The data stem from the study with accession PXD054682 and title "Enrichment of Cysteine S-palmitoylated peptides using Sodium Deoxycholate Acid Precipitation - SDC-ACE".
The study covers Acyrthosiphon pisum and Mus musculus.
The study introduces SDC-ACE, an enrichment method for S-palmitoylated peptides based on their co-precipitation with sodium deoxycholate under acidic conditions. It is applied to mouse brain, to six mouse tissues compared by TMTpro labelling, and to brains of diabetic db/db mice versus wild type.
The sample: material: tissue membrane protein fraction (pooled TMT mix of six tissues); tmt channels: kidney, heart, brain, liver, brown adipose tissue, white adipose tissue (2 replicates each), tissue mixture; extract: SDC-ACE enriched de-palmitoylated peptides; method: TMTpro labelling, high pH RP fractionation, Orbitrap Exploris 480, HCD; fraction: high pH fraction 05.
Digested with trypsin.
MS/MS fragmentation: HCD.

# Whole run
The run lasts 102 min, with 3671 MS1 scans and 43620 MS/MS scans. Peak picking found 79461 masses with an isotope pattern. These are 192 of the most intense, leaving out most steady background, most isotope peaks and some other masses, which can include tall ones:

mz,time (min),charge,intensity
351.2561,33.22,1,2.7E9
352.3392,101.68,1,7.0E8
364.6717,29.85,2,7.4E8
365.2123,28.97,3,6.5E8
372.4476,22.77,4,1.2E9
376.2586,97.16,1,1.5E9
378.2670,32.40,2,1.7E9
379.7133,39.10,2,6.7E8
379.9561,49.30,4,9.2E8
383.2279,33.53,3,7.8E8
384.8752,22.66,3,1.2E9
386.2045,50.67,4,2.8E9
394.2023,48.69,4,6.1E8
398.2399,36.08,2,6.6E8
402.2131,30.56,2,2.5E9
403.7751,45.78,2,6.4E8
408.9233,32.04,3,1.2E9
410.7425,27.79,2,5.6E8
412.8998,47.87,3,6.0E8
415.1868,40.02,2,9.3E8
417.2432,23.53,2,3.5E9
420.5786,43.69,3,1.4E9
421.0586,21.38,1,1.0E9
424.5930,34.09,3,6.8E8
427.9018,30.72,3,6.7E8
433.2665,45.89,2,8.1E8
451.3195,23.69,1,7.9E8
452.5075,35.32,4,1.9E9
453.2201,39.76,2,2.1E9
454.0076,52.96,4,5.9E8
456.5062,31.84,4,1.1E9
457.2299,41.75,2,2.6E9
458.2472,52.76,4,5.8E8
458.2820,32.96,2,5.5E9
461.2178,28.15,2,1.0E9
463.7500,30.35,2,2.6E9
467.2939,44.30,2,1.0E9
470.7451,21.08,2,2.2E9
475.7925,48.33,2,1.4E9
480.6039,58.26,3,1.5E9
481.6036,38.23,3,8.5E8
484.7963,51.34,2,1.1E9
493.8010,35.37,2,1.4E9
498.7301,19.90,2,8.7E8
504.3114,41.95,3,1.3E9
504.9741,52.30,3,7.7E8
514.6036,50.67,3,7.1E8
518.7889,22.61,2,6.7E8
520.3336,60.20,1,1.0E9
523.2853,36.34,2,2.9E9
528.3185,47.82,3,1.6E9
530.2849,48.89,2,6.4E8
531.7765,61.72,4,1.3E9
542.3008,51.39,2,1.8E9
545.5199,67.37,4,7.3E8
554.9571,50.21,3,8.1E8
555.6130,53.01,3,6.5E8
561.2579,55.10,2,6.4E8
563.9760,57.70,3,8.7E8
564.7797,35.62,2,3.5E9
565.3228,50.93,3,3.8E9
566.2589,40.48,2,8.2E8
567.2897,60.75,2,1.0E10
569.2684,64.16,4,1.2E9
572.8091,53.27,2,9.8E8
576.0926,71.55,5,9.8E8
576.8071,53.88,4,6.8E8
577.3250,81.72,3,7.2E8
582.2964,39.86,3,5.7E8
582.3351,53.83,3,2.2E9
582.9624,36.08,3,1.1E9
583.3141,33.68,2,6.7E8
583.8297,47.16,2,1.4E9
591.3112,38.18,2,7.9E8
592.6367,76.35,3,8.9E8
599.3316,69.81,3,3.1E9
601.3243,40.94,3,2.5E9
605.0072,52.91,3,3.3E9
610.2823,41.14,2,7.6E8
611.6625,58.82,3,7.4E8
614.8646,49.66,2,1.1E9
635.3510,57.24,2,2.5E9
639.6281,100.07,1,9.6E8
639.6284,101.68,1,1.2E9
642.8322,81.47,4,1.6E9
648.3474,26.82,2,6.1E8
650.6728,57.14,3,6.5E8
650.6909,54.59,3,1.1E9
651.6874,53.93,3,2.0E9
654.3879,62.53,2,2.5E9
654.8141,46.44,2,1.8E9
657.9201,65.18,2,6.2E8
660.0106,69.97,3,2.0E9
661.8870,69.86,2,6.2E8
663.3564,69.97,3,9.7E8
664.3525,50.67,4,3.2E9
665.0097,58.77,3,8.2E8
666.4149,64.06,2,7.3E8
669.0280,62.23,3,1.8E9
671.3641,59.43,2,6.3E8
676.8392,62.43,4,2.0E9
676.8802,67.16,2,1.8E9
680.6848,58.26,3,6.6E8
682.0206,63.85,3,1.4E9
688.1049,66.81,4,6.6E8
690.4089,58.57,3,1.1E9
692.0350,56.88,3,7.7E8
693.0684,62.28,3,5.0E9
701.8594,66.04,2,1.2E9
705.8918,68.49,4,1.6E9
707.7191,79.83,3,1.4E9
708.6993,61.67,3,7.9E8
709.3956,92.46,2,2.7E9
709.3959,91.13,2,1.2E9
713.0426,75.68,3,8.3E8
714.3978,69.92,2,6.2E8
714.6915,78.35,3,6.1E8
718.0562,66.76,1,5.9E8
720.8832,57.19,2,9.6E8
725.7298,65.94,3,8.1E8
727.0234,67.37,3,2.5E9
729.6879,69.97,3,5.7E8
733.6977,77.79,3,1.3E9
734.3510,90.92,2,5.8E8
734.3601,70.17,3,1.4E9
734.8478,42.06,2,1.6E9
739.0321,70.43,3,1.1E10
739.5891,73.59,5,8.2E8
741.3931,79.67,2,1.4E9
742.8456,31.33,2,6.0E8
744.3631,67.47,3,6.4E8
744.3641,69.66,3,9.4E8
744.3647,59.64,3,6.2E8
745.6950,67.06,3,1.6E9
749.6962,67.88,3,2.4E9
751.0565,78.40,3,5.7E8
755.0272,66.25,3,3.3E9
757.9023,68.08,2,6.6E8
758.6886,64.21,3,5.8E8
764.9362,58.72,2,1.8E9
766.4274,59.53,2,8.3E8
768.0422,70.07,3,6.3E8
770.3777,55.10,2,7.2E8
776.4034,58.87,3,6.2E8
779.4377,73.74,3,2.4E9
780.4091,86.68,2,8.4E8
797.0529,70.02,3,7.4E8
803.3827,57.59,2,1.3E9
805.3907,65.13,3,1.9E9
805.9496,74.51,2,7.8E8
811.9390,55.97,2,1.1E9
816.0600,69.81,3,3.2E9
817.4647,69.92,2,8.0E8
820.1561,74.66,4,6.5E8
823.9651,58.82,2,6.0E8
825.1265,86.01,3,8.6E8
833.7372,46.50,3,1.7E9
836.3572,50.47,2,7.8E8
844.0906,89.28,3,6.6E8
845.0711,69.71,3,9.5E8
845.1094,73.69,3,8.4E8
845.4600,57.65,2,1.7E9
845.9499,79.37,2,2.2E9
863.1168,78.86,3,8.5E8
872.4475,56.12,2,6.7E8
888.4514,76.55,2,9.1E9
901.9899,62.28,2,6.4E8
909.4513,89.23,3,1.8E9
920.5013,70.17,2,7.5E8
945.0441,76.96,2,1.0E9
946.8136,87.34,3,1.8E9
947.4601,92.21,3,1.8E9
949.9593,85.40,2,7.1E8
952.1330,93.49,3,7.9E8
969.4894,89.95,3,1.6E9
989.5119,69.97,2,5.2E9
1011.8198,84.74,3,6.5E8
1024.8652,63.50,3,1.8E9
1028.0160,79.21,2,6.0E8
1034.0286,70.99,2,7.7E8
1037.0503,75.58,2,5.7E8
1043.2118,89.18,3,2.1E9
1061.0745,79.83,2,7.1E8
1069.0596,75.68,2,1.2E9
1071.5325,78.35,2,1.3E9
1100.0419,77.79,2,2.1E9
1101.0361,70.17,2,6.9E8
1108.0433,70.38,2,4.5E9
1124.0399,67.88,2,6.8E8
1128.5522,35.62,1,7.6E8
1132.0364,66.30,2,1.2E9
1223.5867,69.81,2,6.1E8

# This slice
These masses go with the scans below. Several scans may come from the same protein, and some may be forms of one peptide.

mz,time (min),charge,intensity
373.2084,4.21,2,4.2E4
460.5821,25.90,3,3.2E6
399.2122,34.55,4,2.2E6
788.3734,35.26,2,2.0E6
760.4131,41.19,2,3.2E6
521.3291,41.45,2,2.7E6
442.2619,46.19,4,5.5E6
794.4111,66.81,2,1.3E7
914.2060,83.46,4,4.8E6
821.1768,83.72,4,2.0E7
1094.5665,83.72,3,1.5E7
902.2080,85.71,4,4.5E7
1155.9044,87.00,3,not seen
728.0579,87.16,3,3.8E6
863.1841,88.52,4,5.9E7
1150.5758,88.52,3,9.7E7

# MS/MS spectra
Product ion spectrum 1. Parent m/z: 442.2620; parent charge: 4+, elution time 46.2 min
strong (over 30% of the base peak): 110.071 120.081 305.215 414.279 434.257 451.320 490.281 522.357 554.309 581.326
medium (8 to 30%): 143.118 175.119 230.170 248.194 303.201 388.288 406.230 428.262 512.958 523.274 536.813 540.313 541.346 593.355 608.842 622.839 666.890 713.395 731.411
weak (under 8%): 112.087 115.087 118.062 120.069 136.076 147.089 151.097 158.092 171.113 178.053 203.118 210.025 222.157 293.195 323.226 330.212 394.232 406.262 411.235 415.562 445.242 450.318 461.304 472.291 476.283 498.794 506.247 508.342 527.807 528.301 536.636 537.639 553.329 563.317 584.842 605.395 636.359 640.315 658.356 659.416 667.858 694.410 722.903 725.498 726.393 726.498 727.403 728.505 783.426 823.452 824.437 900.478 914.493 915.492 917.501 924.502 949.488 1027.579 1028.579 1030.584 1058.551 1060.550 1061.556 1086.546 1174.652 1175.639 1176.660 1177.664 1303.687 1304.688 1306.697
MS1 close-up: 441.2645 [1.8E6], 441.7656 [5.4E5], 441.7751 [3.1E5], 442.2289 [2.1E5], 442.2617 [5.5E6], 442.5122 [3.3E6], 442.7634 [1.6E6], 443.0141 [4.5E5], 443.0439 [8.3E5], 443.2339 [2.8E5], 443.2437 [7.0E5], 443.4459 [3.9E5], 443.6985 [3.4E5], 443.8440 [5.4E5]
Assignment: [+304.2071]-EFIERQHAK[+304.2071]
Conf.: near certain
Other contenders: none found
Ion assignments: 110.071 imm. H, 112.087 imm. R-NH3, 120.081 imm. F, 305.215 whole tag, 330.212 y3^2, 406.262 a1, 415.562 b7^3, 434.257 b1, 451.320 y1, 472.291 y5^2, 490.281 b5^2, 522.357 y2, 527.807 y6-H2O^2, 528.301 y6-NH3^2, 536.813 y6^2, 553.329 a2, 554.309 b6^2, 563.317 b2-H2O, 581.326 b2, 584.842 y7-NH3^2, 593.355 y7^2, 622.839 b7^2, 658.356 b8^2, 659.416 y3, 666.890 y8^2, 694.410 b3, 823.452 b4

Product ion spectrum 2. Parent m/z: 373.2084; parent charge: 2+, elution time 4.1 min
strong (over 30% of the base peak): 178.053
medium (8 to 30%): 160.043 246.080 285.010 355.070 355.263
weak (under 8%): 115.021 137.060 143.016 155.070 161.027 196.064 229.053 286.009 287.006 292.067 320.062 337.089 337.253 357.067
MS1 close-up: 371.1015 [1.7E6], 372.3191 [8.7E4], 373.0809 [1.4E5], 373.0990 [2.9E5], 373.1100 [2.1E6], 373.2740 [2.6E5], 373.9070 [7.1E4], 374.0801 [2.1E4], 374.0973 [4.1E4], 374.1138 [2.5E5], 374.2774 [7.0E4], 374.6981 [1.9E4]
Assignment: unidentified

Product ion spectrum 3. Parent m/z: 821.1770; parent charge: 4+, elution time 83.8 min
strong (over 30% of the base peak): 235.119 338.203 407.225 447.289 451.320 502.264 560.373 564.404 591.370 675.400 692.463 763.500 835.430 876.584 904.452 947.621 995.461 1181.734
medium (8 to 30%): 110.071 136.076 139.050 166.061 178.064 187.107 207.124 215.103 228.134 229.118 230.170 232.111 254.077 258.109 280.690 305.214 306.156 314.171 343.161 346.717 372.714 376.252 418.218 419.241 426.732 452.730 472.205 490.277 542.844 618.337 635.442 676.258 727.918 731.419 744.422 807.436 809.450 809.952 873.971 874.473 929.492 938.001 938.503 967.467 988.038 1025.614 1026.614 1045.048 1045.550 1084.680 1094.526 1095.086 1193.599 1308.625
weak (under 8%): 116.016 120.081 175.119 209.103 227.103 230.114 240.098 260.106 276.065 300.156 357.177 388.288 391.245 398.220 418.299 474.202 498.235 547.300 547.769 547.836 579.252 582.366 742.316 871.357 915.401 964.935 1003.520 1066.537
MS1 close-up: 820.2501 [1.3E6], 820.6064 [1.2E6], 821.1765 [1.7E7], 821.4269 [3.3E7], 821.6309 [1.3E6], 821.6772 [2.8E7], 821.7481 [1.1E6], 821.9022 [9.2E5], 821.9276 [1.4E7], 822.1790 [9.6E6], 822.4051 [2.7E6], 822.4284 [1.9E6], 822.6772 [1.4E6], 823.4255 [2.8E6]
Assignment: [+304.2071]-AALDC[+57.0215]C[+57.0215]VVDVQEYSADPHAIAGALK[+304.2071]
Conf.: near certain
Other contenders: none found
Ion assignments: 110.071 imm. H, 136.076 imm. Y, 187.107 internal-VD-CO, 207.124 internal-PH-CO, 209.103 internal-HA, 215.103 internal-VD, 228.134 internal-VQ, 229.118 internal-LD, 230.114 internal-QE-CO, 232.111 internal-C[+57.0215]V-CO, 235.119 internal-PH, 240.098 internal-QE-H2O, 258.109 internal-QE, 260.106 internal-C[+57.0215]V, 276.065 internal-DC[+57.0215], 300.156 internal-ALD, 305.214 whole tag, 306.156 internal-PHA, 314.171 internal-VVD, 343.161 internal-DVQ, 357.177 internal-VQE, 376.252 b1, 419.241 internal-PHAI, 447.289 b2, 451.320 y1, 472.205 internal-DVQE, 474.202 internal-C[+57.0215]VVD, 490.277 internal-PHAIA, 542.844 y8^2, 547.300 internal-PHAIAG, 560.373 b3, 564.404 y2, 591.370 y9^2, 635.442 y3, 675.400 b4, 692.463 y4, 727.918 y12^2, 763.500 y5, 807.436 a5, 809.450 y13^2, 809.952 y13^2+i, 835.430 b5, 873.971 y14^2, 874.473 y14^2+i, 876.584 y6, 929.492 y15-NH3^2, 938.001 y15^2, 938.503 y15^2+i, 947.621 y7, 967.467 a6, 995.461 b6, 1045.048 y17^2, 1045.550 y17^2+i, 1066.537 a7, 1084.680 y8, 1094.526 b7, 1181.734 y9, 1193.599 b8, 1308.625 b9

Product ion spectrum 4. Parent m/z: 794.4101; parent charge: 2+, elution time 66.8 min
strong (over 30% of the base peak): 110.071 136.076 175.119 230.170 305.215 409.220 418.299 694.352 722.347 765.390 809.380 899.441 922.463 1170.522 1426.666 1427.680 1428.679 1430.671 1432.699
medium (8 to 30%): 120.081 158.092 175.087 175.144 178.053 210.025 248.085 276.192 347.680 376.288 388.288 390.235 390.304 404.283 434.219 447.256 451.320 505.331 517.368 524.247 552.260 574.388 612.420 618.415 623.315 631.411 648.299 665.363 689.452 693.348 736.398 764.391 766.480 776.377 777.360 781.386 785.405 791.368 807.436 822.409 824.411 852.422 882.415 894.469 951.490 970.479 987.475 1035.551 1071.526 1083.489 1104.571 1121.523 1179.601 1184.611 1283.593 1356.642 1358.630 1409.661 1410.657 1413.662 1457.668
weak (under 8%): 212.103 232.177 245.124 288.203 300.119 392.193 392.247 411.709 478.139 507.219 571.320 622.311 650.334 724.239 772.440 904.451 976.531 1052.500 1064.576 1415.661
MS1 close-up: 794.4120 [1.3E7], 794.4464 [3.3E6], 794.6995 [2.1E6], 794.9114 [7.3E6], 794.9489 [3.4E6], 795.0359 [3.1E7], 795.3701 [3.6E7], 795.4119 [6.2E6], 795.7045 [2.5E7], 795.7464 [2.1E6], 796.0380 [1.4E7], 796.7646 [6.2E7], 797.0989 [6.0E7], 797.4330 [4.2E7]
Assignment: [+304.2071]-LSC[+57.0215]AASGIDFSR
Conf.: near certain
Other contenders: none found
Ion assignments: 120.081 imm. F, 158.092 y1-NH3, 175.119 y1, 245.124 y2-NH3, 305.215 whole tag, 347.680 y6^2, 390.304 a1, 392.193 y3-NH3, 409.220 y3, 418.299 b1, 505.331 b2, 507.219 y4-NH3, 524.247 y4, 665.363 b3, 694.352 y6, 736.398 b4, 781.386 y7, 785.405 parent-H2O^2, 807.436 b5, 852.422 y8, 894.469 b6, 951.490 b7, 1064.576 b8, 1083.489 y10, 1170.522 y11, 1179.601 b9

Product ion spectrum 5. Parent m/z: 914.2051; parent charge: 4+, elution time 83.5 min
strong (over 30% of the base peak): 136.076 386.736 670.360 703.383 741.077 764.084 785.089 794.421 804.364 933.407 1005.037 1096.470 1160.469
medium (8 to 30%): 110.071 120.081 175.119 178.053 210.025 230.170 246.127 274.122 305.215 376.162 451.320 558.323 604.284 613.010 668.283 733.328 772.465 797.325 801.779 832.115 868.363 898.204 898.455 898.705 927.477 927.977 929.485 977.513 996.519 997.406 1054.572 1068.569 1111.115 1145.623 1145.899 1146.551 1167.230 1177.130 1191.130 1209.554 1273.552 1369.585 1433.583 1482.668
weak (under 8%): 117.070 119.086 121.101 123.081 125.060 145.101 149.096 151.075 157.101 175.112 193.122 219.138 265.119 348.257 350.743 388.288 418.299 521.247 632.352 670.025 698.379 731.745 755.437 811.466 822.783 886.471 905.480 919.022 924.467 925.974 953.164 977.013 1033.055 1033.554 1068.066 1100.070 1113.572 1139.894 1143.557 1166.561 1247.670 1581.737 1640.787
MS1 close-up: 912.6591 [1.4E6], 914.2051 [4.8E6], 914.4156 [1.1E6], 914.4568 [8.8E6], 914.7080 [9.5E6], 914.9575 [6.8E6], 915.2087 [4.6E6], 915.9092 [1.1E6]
Assignment: [+304.2071]-RVPDITEC[+57.0215]K[+304.2071]EGDVLC[+57.0215]IYEAEM[+15.9949]QW[+31.9898]R
Conf.: very likely
Other contenders: none found
Ion assignments: 136.076 imm. Y, 175.119 y1, 246.127 internal-LC[+57.0215]-CO, 274.122 internal-LC[+57.0215], 305.215 whole tag, 376.162 y2-NH3, 386.736 b4^2, 521.247 y3, 558.323 b7^2, 604.284 y4-CH4SO, 613.010 b10^3, 668.283 y4, 670.360 b12^3, 703.383 b13^3, 733.328 y5-CH4SO, 741.077 b14^3, 755.437 b4-NH3, 772.465 b4, 794.421 b15^3, 797.325 y5, 804.364 y6-CH4SO, 832.115 b16^3, 868.363 y6, 886.471 b17^3, 898.204 parent-CH4SO^4, 898.455 parent-CH4SO^4+i, 898.705 parent-CH4SO^4+2i, 929.485 b18^3, 933.407 y7-CH4SO, 953.164 b19^3, 996.519 b12-NH3^2, 997.406 y7, 1005.037 b12^2, 1054.572 b13^2, 1096.470 y8-CH4SO, 1111.115 b14^2, 1160.469 y8, 1191.130 b15^2, 1209.554 y9-CH4SO, 1247.670 b16^2, 1273.552 y9, 1369.585 y10-CH4SO, 1433.583 y10, 1482.668 y11-CH4SO, 1581.737 y12-CH4SO

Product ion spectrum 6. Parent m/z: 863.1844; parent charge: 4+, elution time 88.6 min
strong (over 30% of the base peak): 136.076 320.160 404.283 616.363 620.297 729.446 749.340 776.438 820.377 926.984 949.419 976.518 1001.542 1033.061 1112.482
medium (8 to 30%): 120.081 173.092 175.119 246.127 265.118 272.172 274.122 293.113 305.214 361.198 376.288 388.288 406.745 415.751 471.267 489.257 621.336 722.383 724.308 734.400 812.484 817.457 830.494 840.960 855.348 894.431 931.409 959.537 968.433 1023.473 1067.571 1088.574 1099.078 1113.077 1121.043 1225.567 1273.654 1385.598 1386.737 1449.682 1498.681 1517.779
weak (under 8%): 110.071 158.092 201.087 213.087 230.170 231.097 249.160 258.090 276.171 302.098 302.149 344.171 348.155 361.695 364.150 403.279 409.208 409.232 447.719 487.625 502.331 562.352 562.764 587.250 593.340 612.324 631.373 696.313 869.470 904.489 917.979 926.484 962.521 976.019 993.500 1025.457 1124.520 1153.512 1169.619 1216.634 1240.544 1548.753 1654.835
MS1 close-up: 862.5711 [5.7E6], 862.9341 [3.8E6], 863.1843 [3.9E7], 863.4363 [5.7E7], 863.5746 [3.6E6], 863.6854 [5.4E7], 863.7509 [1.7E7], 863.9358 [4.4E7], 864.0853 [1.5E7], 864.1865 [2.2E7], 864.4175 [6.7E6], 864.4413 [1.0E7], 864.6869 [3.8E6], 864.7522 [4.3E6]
Assignment: [+304.2071]-VPDITEC[+57.0215]K[+304.2071]EGDVLC[+57.0215]IYEAEMQWR
Conf.: near certain
Other contenders: none found
Ion assignments: 136.076 imm. Y, 158.092 y1-NH3, 173.092 internal-EA-CO, 175.119 y1, 201.087 internal-EA, 213.087 internal-PD, 231.097 internal-TE, 246.127 internal-LC[+57.0215]-CO, 265.118 internal-YE-CO, 274.122 internal-LC[+57.0215], 293.113 internal-YE, 302.098 internal-EGD, 305.214 whole tag, 344.171 y2-NH3, 361.198 y2, 364.150 internal-YEA, 376.288 a1, 404.283 b1, 489.257 y3, 562.352 internal-K[+304.2071]E, 593.340 internal-C[+57.0215]K[+304.2071], 616.363 b3, 620.297 y4, 722.383 internal-EC[+57.0215]K[+304.2071], 729.446 b4, 734.400 internal-K[+304.2071]EGD, 749.340 y5, 776.438 b8^2, 812.484 b5-H2O, 820.377 y6, 830.494 b5, 840.960 b9^2, 869.470 b10^2, 917.979 b11-H2O^2, 926.984 b11^2, 931.409 y7-H2O, 949.419 y7, 959.537 b6, 976.518 b12^2, 1033.061 b13^2, 1112.482 y8, 1113.077 b14^2, 1169.619 b15^2, 1225.567 y9, 1385.598 y10, 1498.681 y11

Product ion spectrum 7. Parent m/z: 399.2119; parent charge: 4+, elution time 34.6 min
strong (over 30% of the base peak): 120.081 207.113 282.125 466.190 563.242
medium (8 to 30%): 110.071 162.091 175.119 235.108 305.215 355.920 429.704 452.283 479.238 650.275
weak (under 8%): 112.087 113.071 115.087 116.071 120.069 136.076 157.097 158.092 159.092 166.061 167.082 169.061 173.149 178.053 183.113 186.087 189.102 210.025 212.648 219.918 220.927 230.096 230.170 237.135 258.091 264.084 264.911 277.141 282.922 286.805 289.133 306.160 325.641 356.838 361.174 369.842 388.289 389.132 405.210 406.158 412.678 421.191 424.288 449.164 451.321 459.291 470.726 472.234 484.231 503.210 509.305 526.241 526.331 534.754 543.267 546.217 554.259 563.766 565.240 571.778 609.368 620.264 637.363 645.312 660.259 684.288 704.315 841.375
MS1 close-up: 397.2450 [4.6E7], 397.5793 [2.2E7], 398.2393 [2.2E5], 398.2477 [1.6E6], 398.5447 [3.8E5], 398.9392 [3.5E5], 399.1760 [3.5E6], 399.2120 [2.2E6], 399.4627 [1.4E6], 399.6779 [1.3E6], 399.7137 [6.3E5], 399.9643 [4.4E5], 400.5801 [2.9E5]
Assignment: [+304.2071]-FGQVHRC[+57.0215]TER
Conf.: near certain
Other contenders: none found
Ion assignments: 110.071 imm. H, 112.087 imm. R-NH3, 120.081 imm. F, 158.092 y1-NH3, 175.119 y1, 286.805 y6^3, 305.215 whole tag, 361.174 y5^2, 405.210 y3, 421.191 y6-NH3^2, 424.288 a1, 429.704 y6^2, 452.283 b1, 470.726 y7-NH3^2, 479.238 y7^2, 509.305 b2, 534.754 y8-NH3^2, 543.267 y8^2, 565.240 y4, 571.778 y9^2, 609.368 a3, 637.363 b3, 704.315 y5-NH3, 841.375 y6-NH3

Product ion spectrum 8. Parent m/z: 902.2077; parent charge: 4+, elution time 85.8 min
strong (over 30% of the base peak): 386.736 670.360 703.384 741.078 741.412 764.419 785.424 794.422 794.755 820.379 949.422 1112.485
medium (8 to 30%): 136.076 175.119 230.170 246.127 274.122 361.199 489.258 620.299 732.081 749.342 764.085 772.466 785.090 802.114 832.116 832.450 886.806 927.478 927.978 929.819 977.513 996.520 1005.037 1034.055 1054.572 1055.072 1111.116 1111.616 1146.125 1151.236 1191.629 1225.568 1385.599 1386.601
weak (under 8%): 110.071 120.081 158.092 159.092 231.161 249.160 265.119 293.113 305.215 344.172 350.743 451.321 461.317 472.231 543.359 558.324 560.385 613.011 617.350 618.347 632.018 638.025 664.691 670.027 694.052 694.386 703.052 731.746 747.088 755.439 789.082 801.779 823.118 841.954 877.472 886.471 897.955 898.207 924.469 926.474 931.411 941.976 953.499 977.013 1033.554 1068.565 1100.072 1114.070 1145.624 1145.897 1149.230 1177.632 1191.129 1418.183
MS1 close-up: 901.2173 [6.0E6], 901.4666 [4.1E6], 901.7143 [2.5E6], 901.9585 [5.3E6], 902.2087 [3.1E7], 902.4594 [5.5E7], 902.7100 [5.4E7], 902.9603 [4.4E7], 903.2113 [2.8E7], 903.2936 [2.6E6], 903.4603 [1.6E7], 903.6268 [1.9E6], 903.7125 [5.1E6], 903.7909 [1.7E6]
Compared with scan 6, the neutral mass is about 156.09 Da heavier. Shared peaks include that scan's y3, y4, y5, y6, y7, y8, y9 and y10. Shifted by that mass, divided by the ion's charge: scan 6's b1 to 560.385 (b2 here), b3 to 772.466 (b4 here), b11^2 to 1005.037 (b12^2 here), b12^2 to 1054.572 (b13^2 here), b13^2 to 1111.116 (b14^2 here).
Assignment: [+304.2071]-RVPDITEC[+57.0215]K[+304.2071]EGDVLC[+57.0215]IYEAEMQWR
Conf.: near certain
Other contenders: none found
Ion assignments: 136.076 imm. Y, 158.092 y1-NH3, 159.092 imm. W, 175.119 y1, 231.161 b1^2, 246.127 internal-LC[+57.0215]-CO, 265.119 internal-YE-CO, 274.122 internal-LC[+57.0215], 293.113 internal-YE, 305.215 whole tag, 344.172 y2-NH3, 361.199 y2, 386.736 b4^2, 461.317 b1, 472.231 y3-NH3, 489.258 y3, 543.359 b2-NH3, 558.324 b7^2, 560.385 b2, 613.011 b10^3, 620.299 y4, 632.018 b11^3, 670.360 b12^3, 703.384 b13^3, 741.078 b14^3, 741.412 b14^3+i, 749.342 y5, 755.439 b4-NH3, 772.466 b4, 794.422 b15^3, 794.755 b15^3+i, 820.379 y6, 832.116 b16^3, 832.450 b16^3+i, 886.471 b17^3, 886.806 b17^3+i, 897.955 parent-NH3^4, 898.207 parent-NH3^4+i, 931.411 y7-H2O, 949.422 y7, 996.520 b12-NH3^2, 1005.037 b12^2, 1054.572 b13^2, 1055.072 b13^2+i, 1111.116 b14^2, 1111.616 b14^2+i, 1112.485 y8, 1191.129 b15^2, 1191.629 b15^2+i, 1225.568 y9, 1385.599 y10, 1386.601 y10+i

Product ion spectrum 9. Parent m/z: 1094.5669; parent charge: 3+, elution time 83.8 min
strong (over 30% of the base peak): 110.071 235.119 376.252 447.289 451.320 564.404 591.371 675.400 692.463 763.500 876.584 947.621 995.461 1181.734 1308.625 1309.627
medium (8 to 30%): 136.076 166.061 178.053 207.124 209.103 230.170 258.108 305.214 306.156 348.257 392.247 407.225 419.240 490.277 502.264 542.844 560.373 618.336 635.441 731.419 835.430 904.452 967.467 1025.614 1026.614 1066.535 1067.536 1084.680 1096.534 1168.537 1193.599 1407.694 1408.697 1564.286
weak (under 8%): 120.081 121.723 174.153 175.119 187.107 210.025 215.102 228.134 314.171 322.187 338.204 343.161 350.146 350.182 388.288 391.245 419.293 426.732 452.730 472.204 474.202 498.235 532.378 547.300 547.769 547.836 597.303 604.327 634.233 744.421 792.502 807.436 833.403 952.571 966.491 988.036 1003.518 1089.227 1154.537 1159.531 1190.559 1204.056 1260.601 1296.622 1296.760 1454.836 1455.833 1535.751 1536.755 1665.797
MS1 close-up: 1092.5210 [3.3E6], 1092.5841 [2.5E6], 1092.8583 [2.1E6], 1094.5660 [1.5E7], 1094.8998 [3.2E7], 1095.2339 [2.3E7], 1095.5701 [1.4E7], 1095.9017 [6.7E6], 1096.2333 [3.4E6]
Same neutral mass as scan 3, at another charge and at about the same time. Shared peaks include that scan's y4, y5, y6, y7, y8, y8^2, y9 and y9^2.
Assignment: [+304.2071]-AALDC[+57.0215]C[+57.0215]VVDVQEYSADPHAIAGALK[+304.2071]
Conf.: near certain
Other contenders: none found
Ion assignments: 110.071 imm. H, 136.076 imm. Y, 187.107 internal-VD-CO, 207.124 internal-PH-CO, 209.103 internal-HA, 215.102 internal-VD, 228.134 internal-VQ, 235.119 internal-PH, 258.108 internal-QE, 305.214 whole tag, 306.156 internal-PHA, 314.171 internal-VVD, 322.187 internal-HAI, 343.161 internal-DVQ, 348.257 a1, 350.146 internal-DPH, 376.252 b1, 419.240 internal-PHAI, 419.293 a2, 447.289 b2, 451.320 y1, 472.204 internal-DVQE, 474.202 internal-C[+57.0215]VVD, 490.277 internal-PHAIA, 532.378 a3, 542.844 y8^2, 547.300 internal-PHAIAG, 560.373 b3, 564.404 y2, 591.371 y9^2, 635.441 y3, 675.400 b4, 692.463 y4, 763.500 y5, 807.436 a5, 835.430 b5, 876.584 y6, 947.621 y7, 967.467 a6, 995.461 b6, 1084.680 y8, 1159.531 b18-NH3^2, 1181.734 y9, 1193.599 b8, 1296.760 y10, 1308.625 b9, 1309.627 b9+i, 1407.694 b10, 1408.697 b10+i, 1454.836 y12, 1455.833 y12+i, 1535.751 b11, 1536.755 b11+i

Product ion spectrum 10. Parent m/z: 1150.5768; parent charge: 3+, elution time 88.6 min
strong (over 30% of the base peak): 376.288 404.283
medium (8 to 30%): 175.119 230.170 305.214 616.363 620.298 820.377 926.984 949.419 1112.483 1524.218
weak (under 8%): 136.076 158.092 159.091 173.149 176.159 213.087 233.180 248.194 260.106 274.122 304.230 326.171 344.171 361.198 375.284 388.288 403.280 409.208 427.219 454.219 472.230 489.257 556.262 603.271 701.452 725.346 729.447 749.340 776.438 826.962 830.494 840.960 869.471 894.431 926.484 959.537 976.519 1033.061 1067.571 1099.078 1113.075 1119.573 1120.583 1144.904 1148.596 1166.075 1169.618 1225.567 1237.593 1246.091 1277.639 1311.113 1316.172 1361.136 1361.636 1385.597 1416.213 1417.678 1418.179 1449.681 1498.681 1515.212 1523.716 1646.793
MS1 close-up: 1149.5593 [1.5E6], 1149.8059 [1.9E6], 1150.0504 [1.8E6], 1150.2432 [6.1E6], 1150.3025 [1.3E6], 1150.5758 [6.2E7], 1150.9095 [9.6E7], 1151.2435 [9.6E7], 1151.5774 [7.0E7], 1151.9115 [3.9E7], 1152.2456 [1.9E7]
Same neutral mass as scan 6, at another charge and at about the same time. Recurring here: that scan's y4, y5, y6, y7, y8, y9, y10 and y11.
Assignment: [+304.2071]-VPDITEC[+57.0215]K[+304.2071]EGDVLC[+57.0215]IYEAEMQWR
Conf.: near certain
Other contenders: none found
Ion assignments: 136.076 imm. Y, 158.092 y1-NH3, 159.091 imm. W, 175.119 y1, 213.087 internal-PD, 260.106 internal-MQ, 274.122 internal-LC[+57.0215], 305.214 whole tag, 326.171 internal-PDI, 344.171 y2-NH3, 361.198 y2, 376.288 a1, 404.283 b1, 427.219 internal-PDIT, 472.230 y3-NH3, 489.257 y3, 556.262 internal-PDITE, 603.271 y4-NH3, 616.363 b3, 620.298 y4, 701.452 a4, 729.447 b4, 749.340 y5, 776.438 b8^2, 820.377 y6, 830.494 b5, 840.960 b9^2, 869.471 b10^2, 926.984 b11^2, 949.419 y7, 959.537 b6, 976.519 b12^2, 1033.061 b13^2, 1112.483 y8, 1113.075 b14^2, 1119.573 b7, 1144.904 parent-NH3^3, 1166.075 y16^2, 1169.618 b15^2, 1225.567 y9, 1246.091 y17^2, 1361.136 y19^2, 1361.636 y19^2+i, 1385.597 y10, 1417.678 y20^2, 1418.179 y20^2+i, 1498.681 y11, 1515.212 y22-NH3^2, 1523.716 y22^2, 1524.218 y22^2+i

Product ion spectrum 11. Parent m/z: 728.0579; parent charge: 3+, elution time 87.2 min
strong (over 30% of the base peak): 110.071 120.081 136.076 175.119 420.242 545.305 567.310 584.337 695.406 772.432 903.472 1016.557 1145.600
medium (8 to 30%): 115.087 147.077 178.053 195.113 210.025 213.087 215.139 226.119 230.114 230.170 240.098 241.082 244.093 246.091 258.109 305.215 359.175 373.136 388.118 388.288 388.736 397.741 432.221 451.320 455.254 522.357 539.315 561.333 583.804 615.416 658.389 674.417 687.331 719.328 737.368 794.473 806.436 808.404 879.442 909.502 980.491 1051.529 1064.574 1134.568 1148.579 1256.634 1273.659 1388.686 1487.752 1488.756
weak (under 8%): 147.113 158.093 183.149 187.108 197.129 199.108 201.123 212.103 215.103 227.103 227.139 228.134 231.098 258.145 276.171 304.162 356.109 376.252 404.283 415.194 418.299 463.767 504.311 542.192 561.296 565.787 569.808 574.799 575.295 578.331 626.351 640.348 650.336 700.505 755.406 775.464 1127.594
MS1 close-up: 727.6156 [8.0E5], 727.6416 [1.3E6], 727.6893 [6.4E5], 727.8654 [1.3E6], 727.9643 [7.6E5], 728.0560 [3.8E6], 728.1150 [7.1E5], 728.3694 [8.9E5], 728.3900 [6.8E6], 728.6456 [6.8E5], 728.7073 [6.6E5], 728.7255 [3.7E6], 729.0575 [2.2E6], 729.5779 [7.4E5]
Assignment: DFK[+304.2071]VDQEIMNIIQER
Conf.: near certain
Other contenders: none found
Ion assignments: 120.081 imm. F, 158.093 y1-NH3, 175.119 y1, 187.108 internal-VD-CO, 215.103 internal-VD, 228.134 internal-NI, 230.114 internal-QE-CO, 240.098 internal-QE-H2O, 244.093 internal-DQ, 246.091 internal-MN, 258.109 internal-QE, 304.162 y2, 305.215 whole tag, 359.175 internal-IMN, 373.136 internal-DQE, 388.736 b4-H2O^2, 397.741 b4^2, 415.194 y3-NH3, 432.221 y3, 455.254 b5^2, 545.305 y4, 574.799 b7-H2O^2, 575.295 b7-NH3^2, 583.804 b7^2, 640.348 b8^2, 658.389 y5, 695.406 b3, 755.406 y6-NH3, 772.432 y6, 775.464 internal-K[+304.2071]VDQ, 794.473 b4, 903.472 y7, 909.502 b5, 1016.557 y8, 1127.594 y9-H2O, 1145.600 y9, 1256.634 y10-NH3, 1273.659 y10, 1388.686 y11, 1487.752 y12, 1488.756 y12+i

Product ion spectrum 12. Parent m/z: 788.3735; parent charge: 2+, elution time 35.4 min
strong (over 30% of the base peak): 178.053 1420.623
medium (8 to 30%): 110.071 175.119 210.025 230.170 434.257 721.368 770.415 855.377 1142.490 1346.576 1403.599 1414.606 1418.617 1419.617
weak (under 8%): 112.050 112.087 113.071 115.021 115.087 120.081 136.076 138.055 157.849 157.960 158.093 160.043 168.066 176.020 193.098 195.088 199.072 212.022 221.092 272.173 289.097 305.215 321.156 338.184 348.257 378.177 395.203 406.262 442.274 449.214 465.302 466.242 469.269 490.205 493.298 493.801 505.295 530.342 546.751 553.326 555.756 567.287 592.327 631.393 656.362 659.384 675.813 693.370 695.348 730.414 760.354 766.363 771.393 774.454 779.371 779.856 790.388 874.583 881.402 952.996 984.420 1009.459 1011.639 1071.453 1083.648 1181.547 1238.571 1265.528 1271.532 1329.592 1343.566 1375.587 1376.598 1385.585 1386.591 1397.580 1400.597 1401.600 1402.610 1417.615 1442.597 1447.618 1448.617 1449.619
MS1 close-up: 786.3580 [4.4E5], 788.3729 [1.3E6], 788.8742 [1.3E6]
Assignment: [+304.2071]-EASEC[+57.0215]QTAGYR
Conf.: near certain
Other contenders: none found
Ion assignments: 112.087 imm. R-NH3, 136.076 imm. Y, 158.093 y1-NH3, 175.119 y1, 305.215 whole tag, 321.156 y2-NH3, 338.184 y2, 378.177 y3-NH3, 395.203 y3, 406.262 a1, 434.257 b1, 449.214 y4-NH3, 466.242 y4, 505.295 b2, 567.287 y5, 592.327 b3, 693.370 a4, 695.348 y6, 721.368 b4, 779.371 parent-H2O^2, 779.856 parent-NH3^2, 855.377 y7, 881.402 b5, 984.420 y8, 1009.459 b6, 1071.453 y9, 1142.490 y10, 1181.547 b8, 1238.571 b9

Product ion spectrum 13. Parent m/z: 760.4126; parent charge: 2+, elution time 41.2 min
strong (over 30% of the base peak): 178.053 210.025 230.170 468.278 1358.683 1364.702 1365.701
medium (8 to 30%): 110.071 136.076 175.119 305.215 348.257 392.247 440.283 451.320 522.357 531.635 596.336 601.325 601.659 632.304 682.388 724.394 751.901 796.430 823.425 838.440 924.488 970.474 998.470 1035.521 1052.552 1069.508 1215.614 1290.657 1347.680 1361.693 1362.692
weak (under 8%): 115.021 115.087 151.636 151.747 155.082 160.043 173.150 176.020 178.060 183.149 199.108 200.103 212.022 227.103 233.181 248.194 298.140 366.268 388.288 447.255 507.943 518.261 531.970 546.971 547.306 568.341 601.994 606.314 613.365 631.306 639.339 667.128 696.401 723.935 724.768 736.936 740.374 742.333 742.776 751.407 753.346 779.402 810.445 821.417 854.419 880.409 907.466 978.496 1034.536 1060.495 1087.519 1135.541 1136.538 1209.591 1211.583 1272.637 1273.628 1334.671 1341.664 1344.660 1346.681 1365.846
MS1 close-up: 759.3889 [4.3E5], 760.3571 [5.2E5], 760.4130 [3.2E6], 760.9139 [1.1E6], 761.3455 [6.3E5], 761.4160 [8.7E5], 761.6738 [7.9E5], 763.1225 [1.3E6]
Assignment: [+304.2071]-YQQNC[+57.0215]AK[+304.2071]
Conf.: near certain
Other contenders: none found
Ion assignments: 136.076 imm. Y, 305.215 whole tag, 440.283 a1, 451.320 y1, 468.278 b1, 518.261 y6-NH3^2, 522.357 y2, 568.341 a2, 596.336 b2, 682.388 y3, 696.401 a3, 724.394 b3, 751.407 parent-H2O^2, 751.901 parent-NH3^2, 779.402 y4-NH3, 796.430 y4, 810.445 a4, 821.417 b4-NH3, 838.440 b4, 907.466 y5-NH3, 924.488 y5, 970.474 a5, 998.470 b5, 1035.521 y6-NH3, 1052.552 y6, 1069.508 b6

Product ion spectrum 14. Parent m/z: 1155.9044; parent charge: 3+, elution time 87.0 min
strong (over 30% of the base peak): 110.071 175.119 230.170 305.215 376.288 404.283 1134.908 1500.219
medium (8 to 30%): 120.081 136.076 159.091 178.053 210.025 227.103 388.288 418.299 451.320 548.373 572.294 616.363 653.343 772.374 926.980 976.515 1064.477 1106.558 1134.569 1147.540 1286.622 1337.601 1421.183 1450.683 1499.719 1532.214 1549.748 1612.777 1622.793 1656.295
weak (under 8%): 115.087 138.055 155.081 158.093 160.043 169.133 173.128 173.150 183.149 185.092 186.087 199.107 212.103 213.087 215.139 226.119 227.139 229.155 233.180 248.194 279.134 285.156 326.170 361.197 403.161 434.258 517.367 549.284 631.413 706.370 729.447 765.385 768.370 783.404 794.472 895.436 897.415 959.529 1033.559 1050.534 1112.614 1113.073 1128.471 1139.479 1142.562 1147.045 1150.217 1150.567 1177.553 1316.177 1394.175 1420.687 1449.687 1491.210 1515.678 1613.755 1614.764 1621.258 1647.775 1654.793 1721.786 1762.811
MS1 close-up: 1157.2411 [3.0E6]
Compared with scan 10, the neutral mass is about 15.98 Da heavier. Recurring here: scan 10's b3, b4, b6, b11^2, b12^2, b14^2, y1 and y2. Moved by the same mass: that scan's y8 to 1128.471.
Assignment: [+304.2071]-VPDITEC[+57.0215]K[+304.2071]EGDVLC[+57.0215]IYEAEM[+15.9949]QWR
Conf.: very likely
Other contenders: none found
Ion assignments: 136.076 imm. Y, 158.093 y1-NH3, 159.091 imm. W, 175.119 y1, 305.215 whole tag, 326.170 internal-PDI, 361.197 y2, 376.288 a1, 404.283 b1, 572.294 y4-CH4SO, 616.363 b3, 729.447 b4, 772.374 y6-CH4SO, 926.980 b11^2, 959.529 b6, 976.515 b12^2, 1064.477 y8-CH4SO, 1113.073 b14^2, 1128.471 y8, 1134.569 parent-CH4SO^3, 1150.217 parent-NH3^3, 1177.553 y9-CH4SO, 1450.683 y11-CH4SO, 1549.748 y12-CH4SO, 1613.755 y12, 1614.764 y12+i, 1721.786 y14-CH4SO

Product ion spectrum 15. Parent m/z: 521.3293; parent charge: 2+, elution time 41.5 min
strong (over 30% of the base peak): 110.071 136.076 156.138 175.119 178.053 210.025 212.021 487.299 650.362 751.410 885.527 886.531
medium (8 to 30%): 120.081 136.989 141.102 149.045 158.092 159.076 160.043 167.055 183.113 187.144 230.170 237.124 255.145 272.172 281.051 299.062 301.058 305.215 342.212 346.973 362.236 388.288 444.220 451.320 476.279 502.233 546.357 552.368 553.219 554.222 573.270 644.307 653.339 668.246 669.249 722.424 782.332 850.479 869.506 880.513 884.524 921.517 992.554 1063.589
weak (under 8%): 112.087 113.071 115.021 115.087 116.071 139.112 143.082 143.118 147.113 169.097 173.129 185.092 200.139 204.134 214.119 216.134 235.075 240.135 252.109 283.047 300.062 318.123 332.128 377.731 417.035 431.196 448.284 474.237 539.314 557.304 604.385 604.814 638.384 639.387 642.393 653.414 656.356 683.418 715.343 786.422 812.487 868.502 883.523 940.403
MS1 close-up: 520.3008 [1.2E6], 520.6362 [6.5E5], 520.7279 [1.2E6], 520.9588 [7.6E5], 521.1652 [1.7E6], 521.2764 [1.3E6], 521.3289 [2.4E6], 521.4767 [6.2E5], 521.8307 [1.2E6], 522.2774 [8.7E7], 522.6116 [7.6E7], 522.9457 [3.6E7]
Assignment: no reliable match

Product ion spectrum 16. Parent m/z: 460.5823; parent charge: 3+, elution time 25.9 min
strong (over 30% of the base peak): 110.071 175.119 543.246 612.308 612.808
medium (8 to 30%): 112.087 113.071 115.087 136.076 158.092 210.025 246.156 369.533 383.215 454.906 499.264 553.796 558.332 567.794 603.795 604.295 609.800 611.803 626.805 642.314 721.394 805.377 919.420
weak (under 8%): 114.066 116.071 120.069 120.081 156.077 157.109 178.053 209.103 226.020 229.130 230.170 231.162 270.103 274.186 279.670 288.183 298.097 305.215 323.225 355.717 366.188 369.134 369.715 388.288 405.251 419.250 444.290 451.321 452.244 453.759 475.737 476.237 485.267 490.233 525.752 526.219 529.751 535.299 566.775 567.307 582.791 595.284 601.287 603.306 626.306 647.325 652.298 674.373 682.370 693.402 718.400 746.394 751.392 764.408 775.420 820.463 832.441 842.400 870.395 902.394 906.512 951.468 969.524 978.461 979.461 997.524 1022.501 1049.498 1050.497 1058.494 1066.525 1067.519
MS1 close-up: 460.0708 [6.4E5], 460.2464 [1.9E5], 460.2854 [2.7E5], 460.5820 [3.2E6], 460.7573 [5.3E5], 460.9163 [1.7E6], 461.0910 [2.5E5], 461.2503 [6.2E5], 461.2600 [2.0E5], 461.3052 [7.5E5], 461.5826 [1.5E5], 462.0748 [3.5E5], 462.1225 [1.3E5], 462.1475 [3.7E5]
Assignment: [+304.2071]-RNYVC[+57.0215]HAR
Conf.: near certain
Other contenders: none found
Ion assignments: 110.071 imm. H, 112.087 imm. R-NH3, 136.076 imm. Y, 157.109 y1-H2O, 158.092 y1-NH3, 175.119 y1, 209.103 internal-HA, 229.130 y2-NH3, 231.162 b1^2, 246.156 y2, 270.103 internal-C[+57.0215]H-CO, 279.670 b2-NH3^2, 288.183 b2^2, 298.097 internal-C[+57.0215]H, 305.215 whole tag, 366.188 y3-NH3, 369.134 internal-C[+57.0215]HA, 369.715 b3^2, 383.215 y3, 419.250 b4^2, 454.906 parent-NH3^3, 499.264 b5^2, 526.219 y4-NH3, 543.246 y4, 558.332 b2-NH3, 567.794 b6^2, 642.314 y5, 721.394 b3-NH3, 805.377 y6, 820.463 b4-NH3, 902.394 y7-NH3, 919.420 y7, 969.524 a5, 997.524 b5

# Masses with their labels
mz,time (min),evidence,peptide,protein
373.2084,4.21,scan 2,not assigned,-
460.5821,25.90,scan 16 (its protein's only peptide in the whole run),[+304.2071]-RNYVC[+57.0215]HAR,Il1rap (rests on one peptide)
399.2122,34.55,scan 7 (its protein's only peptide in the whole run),[+304.2071]-FGQVHRC[+57.0215]TER,Mylk3 (rests on one peptide)
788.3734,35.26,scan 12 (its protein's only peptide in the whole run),[+304.2071]-EASEC[+57.0215]QTAGYR,C7 (rests on one peptide)
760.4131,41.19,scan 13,[+304.2071]-YQQNC[+57.0215]AK[+304.2071],Ndufb10
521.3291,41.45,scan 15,not assigned,-
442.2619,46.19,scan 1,[+304.2071]-EFIERQHAK[+304.2071],Ndufb10
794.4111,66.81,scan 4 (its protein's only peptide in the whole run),[+304.2071]-LSC[+57.0215]AASGIDFSR,IgM heavy chain VDJ region (X5J4R8) (rests on one peptide)
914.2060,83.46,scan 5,[+304.2071]-RVPDITEC[+57.0215]K[+304.2071]EGDVLC[+57.0215]IYEAEM[+15.9949]QW[+31.9898]R,Ndufb10
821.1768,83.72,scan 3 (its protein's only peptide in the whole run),[+304.2071]-AALDC[+57.0215]C[+57.0215]VVDVQEYSADPHAIAGALK[+304.2071],Arhgap44 (rests on one peptide)
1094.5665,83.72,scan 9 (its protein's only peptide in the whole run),[+304.2071]-AALDC[+57.0215]C[+57.0215]VVDVQEYSADPHAIAGALK[+304.2071],Arhgap44 (rests on one peptide)
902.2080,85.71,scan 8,[+304.2071]-RVPDITEC[+57.0215]K[+304.2071]EGDVLC[+57.0215]IYEAEMQWR,Ndufb10
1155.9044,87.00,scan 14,[+304.2071]-VPDITEC[+57.0215]K[+304.2071]EGDVLC[+57.0215]IYEAEM[+15.9949]QWR,Ndufb10
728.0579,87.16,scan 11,DFK[+304.2071]VDQEIMNIIQER,Ndufb10
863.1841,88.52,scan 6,[+304.2071]-VPDITEC[+57.0215]K[+304.2071]EGDVLC[+57.0215]IYEAEMQWR,Ndufb10
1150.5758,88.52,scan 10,[+304.2071]-VPDITEC[+57.0215]K[+304.2071]EGDVLC[+57.0215]IYEAEMQWR,Ndufb10

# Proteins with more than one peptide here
- Scans 1, 5, 6, 8, 10, 11, 13 and 14: 5 peptides of NADH dehydrogenase [ubiquinone] 1 beta subcomplex subunit 10 (Ndufb10, Q9DCS9). These scans cover residues 50-58, 70-93, 95-109 and 121-127 of its 176 residues.